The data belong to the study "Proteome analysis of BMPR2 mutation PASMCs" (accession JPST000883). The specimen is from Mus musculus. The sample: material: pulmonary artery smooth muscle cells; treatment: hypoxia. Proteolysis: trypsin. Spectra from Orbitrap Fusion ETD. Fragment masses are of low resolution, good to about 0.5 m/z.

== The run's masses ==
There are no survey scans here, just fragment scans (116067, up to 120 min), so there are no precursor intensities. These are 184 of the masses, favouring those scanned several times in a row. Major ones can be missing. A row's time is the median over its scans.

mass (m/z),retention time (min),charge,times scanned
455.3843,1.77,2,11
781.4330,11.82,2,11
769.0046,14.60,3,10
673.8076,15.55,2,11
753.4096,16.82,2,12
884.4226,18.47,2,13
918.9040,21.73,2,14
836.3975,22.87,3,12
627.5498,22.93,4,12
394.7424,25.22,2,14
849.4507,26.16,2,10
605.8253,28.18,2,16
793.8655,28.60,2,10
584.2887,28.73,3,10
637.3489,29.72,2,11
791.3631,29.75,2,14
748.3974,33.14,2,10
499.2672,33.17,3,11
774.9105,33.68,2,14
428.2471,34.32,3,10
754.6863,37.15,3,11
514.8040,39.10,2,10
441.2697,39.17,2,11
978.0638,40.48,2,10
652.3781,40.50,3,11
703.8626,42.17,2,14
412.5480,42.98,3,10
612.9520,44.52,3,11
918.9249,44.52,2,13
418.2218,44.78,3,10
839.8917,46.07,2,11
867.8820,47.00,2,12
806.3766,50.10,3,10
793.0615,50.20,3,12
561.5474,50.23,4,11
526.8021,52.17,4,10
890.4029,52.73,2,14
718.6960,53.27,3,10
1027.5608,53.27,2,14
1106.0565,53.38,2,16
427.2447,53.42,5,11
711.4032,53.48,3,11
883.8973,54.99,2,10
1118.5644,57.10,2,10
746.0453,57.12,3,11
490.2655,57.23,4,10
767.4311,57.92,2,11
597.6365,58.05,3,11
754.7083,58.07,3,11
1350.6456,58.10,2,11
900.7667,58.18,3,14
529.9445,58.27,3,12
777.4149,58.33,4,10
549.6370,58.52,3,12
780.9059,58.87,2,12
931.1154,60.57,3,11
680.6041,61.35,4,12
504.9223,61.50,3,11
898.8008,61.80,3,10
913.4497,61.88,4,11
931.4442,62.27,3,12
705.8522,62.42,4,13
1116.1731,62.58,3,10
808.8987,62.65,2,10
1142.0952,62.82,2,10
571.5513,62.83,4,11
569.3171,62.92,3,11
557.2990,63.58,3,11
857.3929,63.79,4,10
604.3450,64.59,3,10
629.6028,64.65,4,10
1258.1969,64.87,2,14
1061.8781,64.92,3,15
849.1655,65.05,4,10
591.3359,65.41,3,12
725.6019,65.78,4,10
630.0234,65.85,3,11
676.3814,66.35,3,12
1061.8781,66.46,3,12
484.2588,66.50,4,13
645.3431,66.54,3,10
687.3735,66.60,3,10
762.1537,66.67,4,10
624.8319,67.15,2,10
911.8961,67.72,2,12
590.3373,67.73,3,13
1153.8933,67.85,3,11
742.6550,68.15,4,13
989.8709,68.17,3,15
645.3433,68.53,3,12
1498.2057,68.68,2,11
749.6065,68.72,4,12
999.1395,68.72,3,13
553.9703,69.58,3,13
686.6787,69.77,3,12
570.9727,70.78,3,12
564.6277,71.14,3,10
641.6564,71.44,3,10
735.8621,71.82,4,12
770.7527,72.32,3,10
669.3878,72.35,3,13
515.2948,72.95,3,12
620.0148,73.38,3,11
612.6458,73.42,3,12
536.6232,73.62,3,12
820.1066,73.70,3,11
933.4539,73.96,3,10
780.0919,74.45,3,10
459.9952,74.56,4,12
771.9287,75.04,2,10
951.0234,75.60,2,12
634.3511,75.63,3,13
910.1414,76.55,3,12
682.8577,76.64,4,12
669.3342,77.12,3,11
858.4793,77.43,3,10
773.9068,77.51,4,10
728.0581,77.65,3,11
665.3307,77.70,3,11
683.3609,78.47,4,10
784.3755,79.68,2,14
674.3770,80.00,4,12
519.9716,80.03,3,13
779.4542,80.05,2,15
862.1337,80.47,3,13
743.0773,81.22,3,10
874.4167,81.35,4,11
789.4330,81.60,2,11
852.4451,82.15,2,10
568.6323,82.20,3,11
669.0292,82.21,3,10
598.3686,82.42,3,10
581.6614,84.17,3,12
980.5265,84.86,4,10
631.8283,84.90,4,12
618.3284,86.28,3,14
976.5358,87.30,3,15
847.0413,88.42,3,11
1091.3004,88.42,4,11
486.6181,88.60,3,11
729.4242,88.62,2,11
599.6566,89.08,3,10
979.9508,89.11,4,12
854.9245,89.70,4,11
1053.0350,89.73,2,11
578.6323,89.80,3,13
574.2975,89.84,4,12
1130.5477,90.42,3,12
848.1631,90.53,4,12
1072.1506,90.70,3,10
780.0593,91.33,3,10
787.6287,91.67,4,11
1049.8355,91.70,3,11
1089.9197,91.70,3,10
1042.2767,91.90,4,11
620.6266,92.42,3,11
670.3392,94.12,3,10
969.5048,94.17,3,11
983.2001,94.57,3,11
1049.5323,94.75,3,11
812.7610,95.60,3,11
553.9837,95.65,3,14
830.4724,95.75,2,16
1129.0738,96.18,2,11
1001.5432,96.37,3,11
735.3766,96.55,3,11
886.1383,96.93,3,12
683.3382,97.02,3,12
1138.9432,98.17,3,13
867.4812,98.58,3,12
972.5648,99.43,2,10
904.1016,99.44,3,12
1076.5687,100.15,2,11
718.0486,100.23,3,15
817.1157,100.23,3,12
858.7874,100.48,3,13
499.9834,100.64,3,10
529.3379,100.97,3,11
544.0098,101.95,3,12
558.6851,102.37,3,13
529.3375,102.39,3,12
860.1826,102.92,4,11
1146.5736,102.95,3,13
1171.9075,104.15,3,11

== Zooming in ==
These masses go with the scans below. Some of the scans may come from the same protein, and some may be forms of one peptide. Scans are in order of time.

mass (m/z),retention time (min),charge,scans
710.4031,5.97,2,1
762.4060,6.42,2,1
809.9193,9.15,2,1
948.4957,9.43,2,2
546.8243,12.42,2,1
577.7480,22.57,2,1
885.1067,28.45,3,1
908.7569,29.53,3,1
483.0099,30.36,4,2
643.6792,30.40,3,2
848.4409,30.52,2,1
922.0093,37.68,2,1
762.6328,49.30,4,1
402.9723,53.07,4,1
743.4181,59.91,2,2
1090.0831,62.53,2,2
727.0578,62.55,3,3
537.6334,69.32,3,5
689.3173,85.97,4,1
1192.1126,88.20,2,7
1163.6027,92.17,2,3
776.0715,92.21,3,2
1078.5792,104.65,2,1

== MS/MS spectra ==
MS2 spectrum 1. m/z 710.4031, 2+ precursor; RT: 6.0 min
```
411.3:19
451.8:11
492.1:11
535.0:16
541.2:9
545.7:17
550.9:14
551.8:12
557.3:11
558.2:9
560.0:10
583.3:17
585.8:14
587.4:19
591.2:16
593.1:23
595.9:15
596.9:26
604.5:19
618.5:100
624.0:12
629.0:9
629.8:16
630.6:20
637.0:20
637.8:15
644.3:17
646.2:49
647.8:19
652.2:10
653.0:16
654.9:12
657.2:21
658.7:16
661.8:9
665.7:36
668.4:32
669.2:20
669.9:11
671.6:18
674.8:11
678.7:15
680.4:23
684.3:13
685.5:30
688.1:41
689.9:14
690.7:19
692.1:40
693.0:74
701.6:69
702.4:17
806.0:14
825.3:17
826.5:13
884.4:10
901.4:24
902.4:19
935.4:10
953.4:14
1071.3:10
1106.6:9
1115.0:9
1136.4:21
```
Top candidate: IAPGAGKPHAHVHK
Confidence: 98%
Peak annotations:
591.2	y5
825.3	y7
953.4	y8
618.5	y12²⁺
701.6	precursor-H2O²⁺

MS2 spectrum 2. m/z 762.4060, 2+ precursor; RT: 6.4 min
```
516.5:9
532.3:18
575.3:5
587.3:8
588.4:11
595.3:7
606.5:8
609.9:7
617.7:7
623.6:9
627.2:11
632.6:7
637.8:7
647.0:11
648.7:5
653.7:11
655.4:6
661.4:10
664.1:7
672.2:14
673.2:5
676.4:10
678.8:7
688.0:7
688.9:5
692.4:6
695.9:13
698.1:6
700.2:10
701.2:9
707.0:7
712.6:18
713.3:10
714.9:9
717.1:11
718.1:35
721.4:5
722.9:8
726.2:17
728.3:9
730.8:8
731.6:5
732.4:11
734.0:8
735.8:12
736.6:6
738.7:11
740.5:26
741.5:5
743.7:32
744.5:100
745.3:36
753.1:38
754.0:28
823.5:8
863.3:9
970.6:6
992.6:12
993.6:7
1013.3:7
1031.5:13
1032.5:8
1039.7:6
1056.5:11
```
Top candidate: LTHVQRQEAAQSR
Confidence: 90%
Peak annotations:
532.3	y5
661.4	y6
655.4	y11²⁺
992.6	b8
753.1	precursor-H2O²⁺
993.6	b8+i

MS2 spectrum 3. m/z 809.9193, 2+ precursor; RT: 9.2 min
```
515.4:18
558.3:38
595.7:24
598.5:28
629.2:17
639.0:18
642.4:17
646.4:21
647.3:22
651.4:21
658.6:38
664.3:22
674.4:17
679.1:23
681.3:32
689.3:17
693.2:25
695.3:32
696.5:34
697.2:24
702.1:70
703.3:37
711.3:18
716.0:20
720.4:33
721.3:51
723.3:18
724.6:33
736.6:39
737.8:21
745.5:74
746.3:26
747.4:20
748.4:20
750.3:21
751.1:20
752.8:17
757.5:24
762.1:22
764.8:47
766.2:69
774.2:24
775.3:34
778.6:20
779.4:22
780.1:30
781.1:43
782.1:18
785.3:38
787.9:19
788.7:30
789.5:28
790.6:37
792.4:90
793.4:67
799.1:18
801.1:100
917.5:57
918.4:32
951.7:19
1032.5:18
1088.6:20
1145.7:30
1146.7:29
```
Top candidate: SETGVLDKKEGEQAK
Confidence: 95%
Peak annotations:
917.5	y8
1032.5	y9
1145.7	y10
651.4	y12²⁺
702.1	b7 or y13²⁺
801.1	precursor-H2O²⁺
918.4	y8+i

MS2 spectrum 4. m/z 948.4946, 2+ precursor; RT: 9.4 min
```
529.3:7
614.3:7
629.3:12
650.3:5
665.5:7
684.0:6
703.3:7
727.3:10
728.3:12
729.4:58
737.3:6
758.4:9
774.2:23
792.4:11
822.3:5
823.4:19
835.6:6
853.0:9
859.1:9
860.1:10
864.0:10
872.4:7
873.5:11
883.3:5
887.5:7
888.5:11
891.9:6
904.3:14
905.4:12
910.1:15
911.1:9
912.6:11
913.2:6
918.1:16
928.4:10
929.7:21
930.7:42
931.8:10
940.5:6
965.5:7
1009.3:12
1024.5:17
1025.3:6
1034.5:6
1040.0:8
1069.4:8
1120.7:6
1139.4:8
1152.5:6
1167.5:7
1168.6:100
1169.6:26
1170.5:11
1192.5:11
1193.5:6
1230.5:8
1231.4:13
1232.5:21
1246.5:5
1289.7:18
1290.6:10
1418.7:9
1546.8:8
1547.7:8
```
Top candidate: LHVKEHQHEEIQNVR
Confidence: 99%
Peak annotations:
629.3	y5
758.4	y6
887.5	y7
1024.5	y8
1152.5	y9
1289.7	y10
1418.7	y11
1546.8	y12
774.2	y12²⁺
823.4	y13²⁺
891.9	y14²⁺
872.4	b7
727.3	b6-NH3
1120.7	b9-H2O
1290.6	y10+i
1547.7	y12+i

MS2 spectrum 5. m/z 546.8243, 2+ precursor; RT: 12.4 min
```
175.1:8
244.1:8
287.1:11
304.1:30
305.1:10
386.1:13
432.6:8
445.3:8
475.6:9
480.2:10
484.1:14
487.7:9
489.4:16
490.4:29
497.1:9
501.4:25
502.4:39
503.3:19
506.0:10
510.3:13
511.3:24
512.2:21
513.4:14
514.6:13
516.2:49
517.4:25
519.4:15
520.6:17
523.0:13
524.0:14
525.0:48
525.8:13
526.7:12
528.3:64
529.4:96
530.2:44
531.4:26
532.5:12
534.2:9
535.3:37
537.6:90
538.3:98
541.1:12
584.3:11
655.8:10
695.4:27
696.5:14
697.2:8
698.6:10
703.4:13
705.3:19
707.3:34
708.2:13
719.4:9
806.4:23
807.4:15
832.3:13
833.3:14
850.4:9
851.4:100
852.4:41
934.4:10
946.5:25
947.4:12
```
Top candidate: KLNSLGYGIK
Confidence: 80%
Alternatives: LKGVGESFKK 5%
Another sequence also explains some of the peaks.
Peak annotations for the leading candidate:
480.2	y4
851.4	y8
833.3	b8
946.5	b9
719.4	y7-H2O
852.4	y8+i
947.4	b9+i

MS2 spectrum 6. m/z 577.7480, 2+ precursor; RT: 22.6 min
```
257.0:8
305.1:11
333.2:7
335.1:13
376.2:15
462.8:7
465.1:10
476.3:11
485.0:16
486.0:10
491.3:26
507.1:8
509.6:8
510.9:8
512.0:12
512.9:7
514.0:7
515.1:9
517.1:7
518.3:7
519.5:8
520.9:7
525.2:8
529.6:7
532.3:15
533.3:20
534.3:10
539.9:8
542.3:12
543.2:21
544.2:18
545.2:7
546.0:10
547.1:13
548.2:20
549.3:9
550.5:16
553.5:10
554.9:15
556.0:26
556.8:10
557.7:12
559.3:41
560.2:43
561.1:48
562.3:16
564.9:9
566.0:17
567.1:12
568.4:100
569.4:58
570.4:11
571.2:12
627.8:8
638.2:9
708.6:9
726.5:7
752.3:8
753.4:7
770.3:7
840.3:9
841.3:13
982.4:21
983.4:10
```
Top candidate: TADDNFGVC[Carbamidomethyl]R
Confidence: 98%
Peak annotations:
335.1	y2
491.3	y4
638.2	y5
752.3	y6
982.4	y8
517.1	b5
518.3	y9-H2O²⁺
568.4	precursor-H2O²⁺
983.4	y8+i

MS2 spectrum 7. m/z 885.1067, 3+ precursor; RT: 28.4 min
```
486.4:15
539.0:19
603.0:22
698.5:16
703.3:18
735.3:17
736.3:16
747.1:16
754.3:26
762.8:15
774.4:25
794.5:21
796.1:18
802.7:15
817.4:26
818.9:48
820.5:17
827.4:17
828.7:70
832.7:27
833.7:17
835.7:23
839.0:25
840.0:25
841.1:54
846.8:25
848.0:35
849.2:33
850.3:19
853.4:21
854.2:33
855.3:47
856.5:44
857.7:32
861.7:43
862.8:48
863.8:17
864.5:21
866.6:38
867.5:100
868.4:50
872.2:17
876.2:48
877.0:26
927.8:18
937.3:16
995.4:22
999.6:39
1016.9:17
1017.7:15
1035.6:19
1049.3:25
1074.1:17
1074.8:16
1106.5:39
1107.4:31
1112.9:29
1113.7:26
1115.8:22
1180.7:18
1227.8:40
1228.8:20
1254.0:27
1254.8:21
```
Top candidate: KATLFEDGAATVGHYTAMQNSKNAK
Confidence: 60%
Peak annotations:
698.5	y20³⁺
1227.8	y23²⁺
818.9	y23³⁺
603.0	b12²⁺
867.5	b17²⁺

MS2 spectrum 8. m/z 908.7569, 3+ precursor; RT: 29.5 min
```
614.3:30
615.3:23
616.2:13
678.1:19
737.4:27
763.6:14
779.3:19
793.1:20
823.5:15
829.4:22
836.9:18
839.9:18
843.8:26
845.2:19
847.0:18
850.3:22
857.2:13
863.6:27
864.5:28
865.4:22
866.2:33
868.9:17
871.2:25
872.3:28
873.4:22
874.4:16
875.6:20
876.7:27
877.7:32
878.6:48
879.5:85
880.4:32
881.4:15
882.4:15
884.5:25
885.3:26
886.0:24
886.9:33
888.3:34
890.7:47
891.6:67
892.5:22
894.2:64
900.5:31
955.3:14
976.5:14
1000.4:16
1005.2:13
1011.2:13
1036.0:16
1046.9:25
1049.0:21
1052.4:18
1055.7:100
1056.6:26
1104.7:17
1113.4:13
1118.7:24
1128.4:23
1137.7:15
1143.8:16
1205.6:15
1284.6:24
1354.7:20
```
Top candidate: none found

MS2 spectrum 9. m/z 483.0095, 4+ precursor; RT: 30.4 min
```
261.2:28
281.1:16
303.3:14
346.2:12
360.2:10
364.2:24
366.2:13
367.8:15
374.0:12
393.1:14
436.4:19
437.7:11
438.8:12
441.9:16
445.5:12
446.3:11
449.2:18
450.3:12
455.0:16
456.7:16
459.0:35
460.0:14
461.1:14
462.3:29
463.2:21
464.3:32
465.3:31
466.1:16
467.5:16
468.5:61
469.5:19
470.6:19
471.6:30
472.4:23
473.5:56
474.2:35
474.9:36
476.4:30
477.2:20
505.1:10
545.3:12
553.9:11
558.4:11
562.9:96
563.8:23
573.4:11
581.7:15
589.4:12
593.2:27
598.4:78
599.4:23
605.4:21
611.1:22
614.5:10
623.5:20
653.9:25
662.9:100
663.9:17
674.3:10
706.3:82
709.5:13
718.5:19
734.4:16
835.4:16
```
Top candidate: HLLIQEADTTSHHLSVK
Confidence: 99%
Peak annotations:
455.0	y8²⁺
562.9	y10²⁺
598.4	y11²⁺
662.9	y12²⁺
364.2	b3
734.4	b6
367.8	b6²⁺
346.2	b3-H2O
605.4	b5 or b11²⁺

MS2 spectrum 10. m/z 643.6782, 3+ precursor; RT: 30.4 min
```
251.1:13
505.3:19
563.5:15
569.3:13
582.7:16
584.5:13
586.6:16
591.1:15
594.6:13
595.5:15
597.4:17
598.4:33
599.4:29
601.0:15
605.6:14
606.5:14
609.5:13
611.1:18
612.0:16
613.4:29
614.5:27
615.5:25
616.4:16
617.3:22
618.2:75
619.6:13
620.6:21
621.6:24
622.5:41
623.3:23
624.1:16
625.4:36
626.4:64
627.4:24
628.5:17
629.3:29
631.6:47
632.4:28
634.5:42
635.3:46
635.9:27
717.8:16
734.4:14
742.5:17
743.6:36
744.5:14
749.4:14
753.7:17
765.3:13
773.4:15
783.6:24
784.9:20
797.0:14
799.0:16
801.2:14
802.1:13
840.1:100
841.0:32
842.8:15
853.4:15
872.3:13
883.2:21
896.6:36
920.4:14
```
Top candidate: HLLIQEADTTSHHLSVK
Confidence: 99%
Peak annotations:
505.3	y9²⁺
598.4	y11²⁺
783.6	y14²⁺
840.1	y15²⁺
896.6	y16²⁺
251.1	b2
734.4	b6
920.4	b8
742.5	b13²⁺
799.0	b14²⁺

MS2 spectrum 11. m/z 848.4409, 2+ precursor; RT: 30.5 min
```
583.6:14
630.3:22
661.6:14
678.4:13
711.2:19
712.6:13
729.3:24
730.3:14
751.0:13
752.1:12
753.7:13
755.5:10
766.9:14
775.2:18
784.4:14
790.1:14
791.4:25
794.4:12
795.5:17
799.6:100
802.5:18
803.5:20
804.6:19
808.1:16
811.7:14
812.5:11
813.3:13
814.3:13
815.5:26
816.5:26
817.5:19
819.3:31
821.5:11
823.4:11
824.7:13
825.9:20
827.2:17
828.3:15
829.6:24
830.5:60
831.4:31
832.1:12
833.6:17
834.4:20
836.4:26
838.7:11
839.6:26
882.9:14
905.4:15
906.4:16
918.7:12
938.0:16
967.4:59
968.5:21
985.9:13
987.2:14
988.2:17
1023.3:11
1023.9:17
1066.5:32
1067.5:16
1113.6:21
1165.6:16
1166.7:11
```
Top candidate: KMVGDVVGAQAYASTAK
Confidence: 90%
Peak annotations:
967.4	y10
1066.5	y11
1165.6	y12
630.3	b6
729.3	b7
839.6	precursor-H2O²⁺
730.3	b7+i
968.5	y10+i
1067.5	y11+i
1166.7	y12+i

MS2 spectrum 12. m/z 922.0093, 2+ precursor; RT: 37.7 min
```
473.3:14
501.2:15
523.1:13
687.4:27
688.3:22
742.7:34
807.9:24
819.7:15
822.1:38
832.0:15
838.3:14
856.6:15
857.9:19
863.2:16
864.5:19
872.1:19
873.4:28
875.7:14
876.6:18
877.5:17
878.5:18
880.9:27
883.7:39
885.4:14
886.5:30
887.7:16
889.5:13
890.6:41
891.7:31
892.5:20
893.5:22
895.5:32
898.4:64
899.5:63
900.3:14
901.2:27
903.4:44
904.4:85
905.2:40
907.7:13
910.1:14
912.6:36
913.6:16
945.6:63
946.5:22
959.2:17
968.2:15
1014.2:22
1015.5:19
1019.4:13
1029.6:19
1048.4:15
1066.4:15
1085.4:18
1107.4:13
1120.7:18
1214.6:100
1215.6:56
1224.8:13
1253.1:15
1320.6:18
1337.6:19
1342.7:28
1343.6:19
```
Top candidate: VTHYKPGDPVILYVNK
Confidence: 60%
Peak annotations:
523.1	y4
945.6	y8
1214.6	y11
1342.7	y12
822.1	y14²⁺
501.2	b4
898.4	b8
1320.6	b12
473.3	a4 or y8²⁺
912.6	precursor-H2O²⁺
946.5	y8+i
1215.6	y11+i
1343.6	y12+i

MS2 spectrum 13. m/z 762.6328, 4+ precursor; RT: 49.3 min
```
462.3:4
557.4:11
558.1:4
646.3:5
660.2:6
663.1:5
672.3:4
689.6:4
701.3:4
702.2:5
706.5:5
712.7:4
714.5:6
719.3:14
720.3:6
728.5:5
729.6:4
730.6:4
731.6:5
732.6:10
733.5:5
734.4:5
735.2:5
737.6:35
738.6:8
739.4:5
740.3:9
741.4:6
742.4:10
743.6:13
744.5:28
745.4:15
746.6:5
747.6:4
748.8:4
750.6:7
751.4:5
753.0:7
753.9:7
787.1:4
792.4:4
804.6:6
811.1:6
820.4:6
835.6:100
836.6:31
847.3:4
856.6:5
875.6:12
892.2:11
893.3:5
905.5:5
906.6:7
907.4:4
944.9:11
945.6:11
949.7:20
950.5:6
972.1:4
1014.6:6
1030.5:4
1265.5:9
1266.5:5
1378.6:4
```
Top candidate: [Acetyl]-MSC[Carbamidomethyl]TWIAFLLLLGFVSC[Carbamidomethyl]LGFNLDAEK
Confidence: 90%
Peak annotations:
462.3	y4
835.6	y15²⁺
892.2	b7
1265.5	b10
1378.6	b11
1266.5	b10+i

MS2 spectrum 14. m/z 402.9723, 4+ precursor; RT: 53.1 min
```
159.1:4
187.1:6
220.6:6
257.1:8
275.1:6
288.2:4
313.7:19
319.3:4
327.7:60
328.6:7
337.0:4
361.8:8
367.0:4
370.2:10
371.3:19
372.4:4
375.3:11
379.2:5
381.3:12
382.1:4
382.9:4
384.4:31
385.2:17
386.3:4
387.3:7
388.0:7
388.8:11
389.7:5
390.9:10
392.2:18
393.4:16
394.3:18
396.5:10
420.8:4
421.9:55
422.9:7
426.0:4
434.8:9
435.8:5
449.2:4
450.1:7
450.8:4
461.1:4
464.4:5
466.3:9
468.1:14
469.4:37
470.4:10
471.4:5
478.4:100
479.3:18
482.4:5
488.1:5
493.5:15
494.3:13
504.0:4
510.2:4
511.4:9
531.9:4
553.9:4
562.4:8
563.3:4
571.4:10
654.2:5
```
Top candidate: GHC[Carbamidomethyl]IWLTPDILKR
Confidence: 90%
Peak annotations:
371.3	y6²⁺
421.9	y7²⁺
478.4	y8²⁺
571.4	y9²⁺
468.1	b4
327.7	b5²⁺
384.4	b6²⁺
434.8	b7²⁺
511.4	y4-H2O
469.4	y8-H2O²⁺
375.3	b6-H2O²⁺ or y9-H2O³⁺
159.1	immonium W

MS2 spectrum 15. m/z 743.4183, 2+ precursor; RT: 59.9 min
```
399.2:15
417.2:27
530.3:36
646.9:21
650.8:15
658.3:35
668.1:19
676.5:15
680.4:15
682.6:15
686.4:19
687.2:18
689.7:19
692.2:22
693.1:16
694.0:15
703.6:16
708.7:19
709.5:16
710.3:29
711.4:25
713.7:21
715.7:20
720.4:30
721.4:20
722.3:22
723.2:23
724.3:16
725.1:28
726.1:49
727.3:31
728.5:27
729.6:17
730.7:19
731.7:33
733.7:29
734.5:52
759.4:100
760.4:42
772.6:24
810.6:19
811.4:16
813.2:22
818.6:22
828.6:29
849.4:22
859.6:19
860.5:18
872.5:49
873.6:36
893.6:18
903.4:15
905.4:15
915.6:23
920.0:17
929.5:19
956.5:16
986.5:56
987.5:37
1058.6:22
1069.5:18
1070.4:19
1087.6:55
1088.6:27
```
Top candidate: VGELTNLTQIELR
Confidence: 99%
Peak annotations:
417.2	y3
530.3	y4
658.3	y5
759.4	y6
872.5	y7
986.5	y8
1087.6	y9
399.2	b4
956.5	b9
1069.5	b10
710.3	b7-NH3
734.5	precursor-H2O²⁺
760.4	y6+i
987.5	y8+i
1088.6	y9+i

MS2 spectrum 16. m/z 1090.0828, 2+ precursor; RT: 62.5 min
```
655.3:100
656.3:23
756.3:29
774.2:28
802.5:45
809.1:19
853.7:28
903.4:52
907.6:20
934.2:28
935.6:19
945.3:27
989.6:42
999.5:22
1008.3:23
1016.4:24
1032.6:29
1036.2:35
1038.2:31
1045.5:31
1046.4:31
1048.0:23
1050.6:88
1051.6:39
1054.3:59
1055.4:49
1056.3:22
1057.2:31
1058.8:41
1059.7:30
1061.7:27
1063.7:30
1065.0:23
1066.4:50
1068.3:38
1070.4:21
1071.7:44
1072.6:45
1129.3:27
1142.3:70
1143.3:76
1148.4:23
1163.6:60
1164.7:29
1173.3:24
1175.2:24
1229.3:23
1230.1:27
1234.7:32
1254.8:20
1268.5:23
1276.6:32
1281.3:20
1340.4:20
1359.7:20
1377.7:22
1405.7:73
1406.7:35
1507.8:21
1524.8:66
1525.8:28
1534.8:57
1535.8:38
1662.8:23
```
Top candidate: ALQGFKEGNALFTFPNTPVK
Confidence: 99%
Peak annotations:
655.3	y6
802.5	y7
903.4	y8
1050.6	y9
1163.6	y10
1234.7	y11
1405.7	y13
1534.8	y14
1662.8	y15
934.2	y17²⁺
1016.4	b10
1276.6	b12
1377.7	b13
1524.8	b14
1032.6	y9-H2O
756.3	b7-H2O
999.5	b10-NH3
1359.7	b13-H2O
1507.8	b14-NH3
656.3	y6+i
1051.6	y9+i
1164.7	y10+i
1406.7	y13+i
1525.8	b14+i
1535.8	y14+i

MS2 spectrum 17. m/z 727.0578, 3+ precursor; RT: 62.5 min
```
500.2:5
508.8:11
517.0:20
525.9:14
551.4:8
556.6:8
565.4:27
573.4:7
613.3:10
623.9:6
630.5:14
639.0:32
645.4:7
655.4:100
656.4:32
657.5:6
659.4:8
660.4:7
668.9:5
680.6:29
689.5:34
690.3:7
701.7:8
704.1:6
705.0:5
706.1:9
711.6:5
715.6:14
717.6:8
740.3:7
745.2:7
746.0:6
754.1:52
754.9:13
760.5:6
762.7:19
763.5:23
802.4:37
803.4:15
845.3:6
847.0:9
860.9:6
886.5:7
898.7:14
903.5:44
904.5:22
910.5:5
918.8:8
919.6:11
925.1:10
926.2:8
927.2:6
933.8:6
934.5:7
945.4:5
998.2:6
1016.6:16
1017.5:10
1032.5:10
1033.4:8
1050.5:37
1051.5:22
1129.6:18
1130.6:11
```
Same neutral mass as scan 16, in a different charge state and at about the same time. Shared peaks include scan 16's b10, y6, y7, y8 and y9.
Top candidate: ALQGFKEGNALFTFPNTPVK
Confidence: 99%
Peak annotations:
655.4	y6
802.4	y7
903.5	y8
1050.5	y9
525.9	y9²⁺
998.2	y18²⁺
645.4	b6
945.4	b9
1016.6	b10
508.8	b10²⁺
1129.6	b11
565.4	b11²⁺
639.0	b12²⁺
689.5	b13²⁺
918.8	b17²⁺
886.5	y8-NH3
1032.5	y9-H2O
925.1	y17-H2O²⁺
680.6	b13-H2O²⁺
754.1	b14-H2O²⁺
656.4	y6+i
803.4	y7+i
904.5	y8+i
1017.5	b10+i
1033.4	y9-H2O+i
1051.5	y9+i
1130.6	b11+i

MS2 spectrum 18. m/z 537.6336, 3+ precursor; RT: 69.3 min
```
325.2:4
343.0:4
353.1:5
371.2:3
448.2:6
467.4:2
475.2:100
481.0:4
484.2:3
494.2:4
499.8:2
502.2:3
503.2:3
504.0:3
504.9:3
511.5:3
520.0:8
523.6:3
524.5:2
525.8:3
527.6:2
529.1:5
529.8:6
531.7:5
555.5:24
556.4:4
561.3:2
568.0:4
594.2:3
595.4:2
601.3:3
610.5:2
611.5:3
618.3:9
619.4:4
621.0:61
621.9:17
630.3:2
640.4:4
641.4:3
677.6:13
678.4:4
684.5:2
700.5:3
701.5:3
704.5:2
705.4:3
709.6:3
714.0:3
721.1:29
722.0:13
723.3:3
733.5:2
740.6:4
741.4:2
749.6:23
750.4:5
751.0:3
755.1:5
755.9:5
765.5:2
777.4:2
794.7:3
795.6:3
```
Top candidate: LGSIMAPLVQAAFHR
Confidence: 98%
Peak annotations:
601.3	y5
520.0	y9²⁺
555.5	y10²⁺
621.0	y11²⁺
677.6	y12²⁺
721.1	y13²⁺
749.6	y14²⁺
371.2	b4
475.2	y13-H2O³⁺

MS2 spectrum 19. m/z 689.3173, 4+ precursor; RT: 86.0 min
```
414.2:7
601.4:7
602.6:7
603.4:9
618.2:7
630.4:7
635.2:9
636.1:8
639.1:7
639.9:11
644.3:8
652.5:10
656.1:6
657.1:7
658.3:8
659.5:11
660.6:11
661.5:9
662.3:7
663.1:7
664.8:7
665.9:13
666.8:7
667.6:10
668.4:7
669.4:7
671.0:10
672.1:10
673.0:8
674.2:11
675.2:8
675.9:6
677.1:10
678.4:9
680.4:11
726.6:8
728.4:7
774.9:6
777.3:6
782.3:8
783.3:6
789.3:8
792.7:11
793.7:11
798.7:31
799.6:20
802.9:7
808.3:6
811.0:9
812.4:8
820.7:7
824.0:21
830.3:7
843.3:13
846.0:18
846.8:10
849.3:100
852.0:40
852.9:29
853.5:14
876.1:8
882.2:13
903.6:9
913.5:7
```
Top candidate: unidentified

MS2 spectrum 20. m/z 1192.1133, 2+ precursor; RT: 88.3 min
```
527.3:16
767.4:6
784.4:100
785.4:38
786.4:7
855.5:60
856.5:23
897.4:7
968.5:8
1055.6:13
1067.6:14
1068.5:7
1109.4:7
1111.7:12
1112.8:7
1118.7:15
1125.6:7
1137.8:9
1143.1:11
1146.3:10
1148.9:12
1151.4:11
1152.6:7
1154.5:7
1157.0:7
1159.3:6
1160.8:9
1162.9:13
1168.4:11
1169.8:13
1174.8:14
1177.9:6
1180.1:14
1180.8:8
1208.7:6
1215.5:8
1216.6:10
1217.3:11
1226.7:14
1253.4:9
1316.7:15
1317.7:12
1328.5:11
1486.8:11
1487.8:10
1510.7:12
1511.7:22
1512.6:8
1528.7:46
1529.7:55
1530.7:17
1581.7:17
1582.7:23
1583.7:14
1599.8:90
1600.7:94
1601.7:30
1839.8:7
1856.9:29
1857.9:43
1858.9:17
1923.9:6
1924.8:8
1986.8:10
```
Top candidate: ALNVEPDGTGLTC[Carbamidomethyl]SLAPNILSQL
Confidence: 90%
Peak annotations:
784.4	y7
855.5	y8
968.5	y9
1055.6	y10
1215.5	y11
1316.7	y12
1486.8	y14
1856.9	y18
527.3	b5
897.4	b9
1067.6	b11
1328.5	b13
1528.7	b15
1599.8	b16
1923.9	b19
767.4	y7-NH3
1839.8	y18-NH3
1510.7	b15-H2O
1511.7	b15-NH3
1581.7	b16-H2O
1582.7	b16-NH3
785.4	y7+i
856.5	y8+i
1068.5	b11+i
1317.7	y12+i
1487.8	y14+i
1512.6	b15-NH3+i
1529.7	b15+i
1583.7	b16-NH3+i
1600.7	b16+i
1924.8	b19+i

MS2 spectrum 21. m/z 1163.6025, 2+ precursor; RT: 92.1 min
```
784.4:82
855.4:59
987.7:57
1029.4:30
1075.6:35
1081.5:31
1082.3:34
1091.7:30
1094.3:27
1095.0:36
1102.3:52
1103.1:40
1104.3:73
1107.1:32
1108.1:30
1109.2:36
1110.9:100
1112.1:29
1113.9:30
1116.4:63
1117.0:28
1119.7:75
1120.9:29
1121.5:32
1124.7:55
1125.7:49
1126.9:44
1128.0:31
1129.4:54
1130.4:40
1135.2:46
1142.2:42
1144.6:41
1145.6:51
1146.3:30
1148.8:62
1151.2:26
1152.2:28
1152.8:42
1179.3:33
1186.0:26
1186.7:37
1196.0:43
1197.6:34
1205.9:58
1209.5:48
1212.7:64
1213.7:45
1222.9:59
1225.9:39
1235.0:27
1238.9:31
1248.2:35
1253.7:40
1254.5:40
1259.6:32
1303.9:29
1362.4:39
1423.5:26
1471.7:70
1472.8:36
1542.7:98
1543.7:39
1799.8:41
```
Top candidate: ALNVEPDGTGLTCSLAPNILSQL
Confidence: 30%
Peak annotations:
784.4	y7
855.4	y8
1259.6	y12
1799.8	y18
1471.7	b15
1542.7	b16
1472.8	b15+i
1543.7	b16+i

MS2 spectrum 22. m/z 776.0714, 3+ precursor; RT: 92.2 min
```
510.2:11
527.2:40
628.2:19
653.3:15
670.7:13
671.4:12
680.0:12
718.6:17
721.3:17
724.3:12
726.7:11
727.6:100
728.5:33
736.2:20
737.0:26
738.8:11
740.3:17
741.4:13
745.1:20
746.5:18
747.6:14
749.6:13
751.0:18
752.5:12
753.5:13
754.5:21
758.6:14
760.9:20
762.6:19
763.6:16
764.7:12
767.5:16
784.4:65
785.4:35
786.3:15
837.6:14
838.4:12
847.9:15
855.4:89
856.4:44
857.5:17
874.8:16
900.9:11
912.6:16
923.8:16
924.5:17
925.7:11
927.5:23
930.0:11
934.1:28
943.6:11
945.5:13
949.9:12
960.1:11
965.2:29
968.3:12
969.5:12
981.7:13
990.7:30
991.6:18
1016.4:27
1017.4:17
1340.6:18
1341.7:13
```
Relative to scan 20, this peptide measures about 57.02 Da lighter. The peaks in common include that scan's b5, y7 and y8.
Top candidate: ALNVEPDGTGLTCSLAPNILSQL
Confidence: 60%
Peak annotations:
784.4	y7
855.4	y8
527.2	b5
680.0	b14²⁺
934.1	b19²⁺
990.7	b20²⁺
721.3	b7-H2O
727.6	b15-H2O²⁺
785.4	y7+i
856.4	y8+i

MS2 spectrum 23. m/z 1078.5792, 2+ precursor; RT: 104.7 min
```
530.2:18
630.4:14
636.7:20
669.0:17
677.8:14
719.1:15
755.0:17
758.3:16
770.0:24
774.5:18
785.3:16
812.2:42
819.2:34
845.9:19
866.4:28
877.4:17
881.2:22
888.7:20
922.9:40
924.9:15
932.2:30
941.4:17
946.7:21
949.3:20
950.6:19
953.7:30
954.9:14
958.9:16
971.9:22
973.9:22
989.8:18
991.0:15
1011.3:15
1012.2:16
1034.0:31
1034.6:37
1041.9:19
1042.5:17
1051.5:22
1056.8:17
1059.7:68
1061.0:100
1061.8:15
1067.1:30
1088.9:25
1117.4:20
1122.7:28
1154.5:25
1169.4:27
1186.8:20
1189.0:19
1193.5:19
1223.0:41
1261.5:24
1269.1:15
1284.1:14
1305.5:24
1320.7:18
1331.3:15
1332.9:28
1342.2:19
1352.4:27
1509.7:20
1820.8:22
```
Top candidate: unidentified

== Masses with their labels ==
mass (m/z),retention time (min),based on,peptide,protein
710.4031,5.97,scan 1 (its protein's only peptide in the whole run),IAPGAGKPHAHVHK,Inpp5a (rests on one peptide)
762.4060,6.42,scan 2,LTHVQRQEAAQSR,Ccdc47
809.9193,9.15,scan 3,SETGVLDKKEGEQAK,Lrrc8a
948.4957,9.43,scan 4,LHVKEHQHEEIQNVR,Atl3
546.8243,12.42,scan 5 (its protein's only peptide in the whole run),KLNSLGYGIK (uncertain),"Mterf2, if the peptide is right (rests on one peptide)"
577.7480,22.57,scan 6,TADDNFGVC[Carbamidomethyl]R,Adamts2
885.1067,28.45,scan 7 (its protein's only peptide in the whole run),KATLFEDGAATVGHYTAMQNSKNAK (uncertain),"Cdk5r1, if the peptide is right (rests on one peptide)"
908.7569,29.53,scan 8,unknown,-
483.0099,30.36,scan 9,HLLIQEADTTSHHLSVK,Adamts2
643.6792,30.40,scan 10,HLLIQEADTTSHHLSVK,Adamts2
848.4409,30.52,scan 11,KMVGDVVGAQAYASTAK,Ifitm2
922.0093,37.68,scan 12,VTHYKPGDPVILYVNK (uncertain),"Tm9sf1, if the peptide is right"
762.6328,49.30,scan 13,[Acetyl]-MSC[Carbamidomethyl]TWIAFLLLLGFVSC[Carbamidomethyl]LGFNLDAEK,Itgax
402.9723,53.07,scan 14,GHC[Carbamidomethyl]IWLTPDILKR,Adamts2
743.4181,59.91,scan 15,VGELTNLTQIELR,Lrrc8a
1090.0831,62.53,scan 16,ALQGFKEGNALFTFPNTPVK,Sqor
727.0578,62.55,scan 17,ALQGFKEGNALFTFPNTPVK,Sqor
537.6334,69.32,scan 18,LGSIMAPLVQAAFHR,Adamts2
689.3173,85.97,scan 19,unknown,-
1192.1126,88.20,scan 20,ALNVEPDGTGLTC[Carbamidomethyl]SLAPNILSQL,Prdx5
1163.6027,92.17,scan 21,ALNVEPDGTGLTCSLAPNILSQL (only a guess),"Prdx5, if the peptide is right"
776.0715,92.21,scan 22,ALNVEPDGTGLTCSLAPNILSQL (uncertain),"Prdx5, if the peptide is right"
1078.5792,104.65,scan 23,unknown,-

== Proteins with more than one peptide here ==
- Scans 3 and 15: 2 peptides of Volume-regulated anion channel subunit LRRC8A (Lrrc8a, Q80WG5). These scans cover residues 227-241 and 750-762 of its 810 residues.
- Scans 6, 9, 10, 14 and 18: 4 peptides of A disintegrin and metalloproteinase with thrombospondin motifs 2 (Adamts2, Q8C9W3). These scans cover residues 432-446, 549-561, 751-767 and 1005-1014 of its 1213 residues.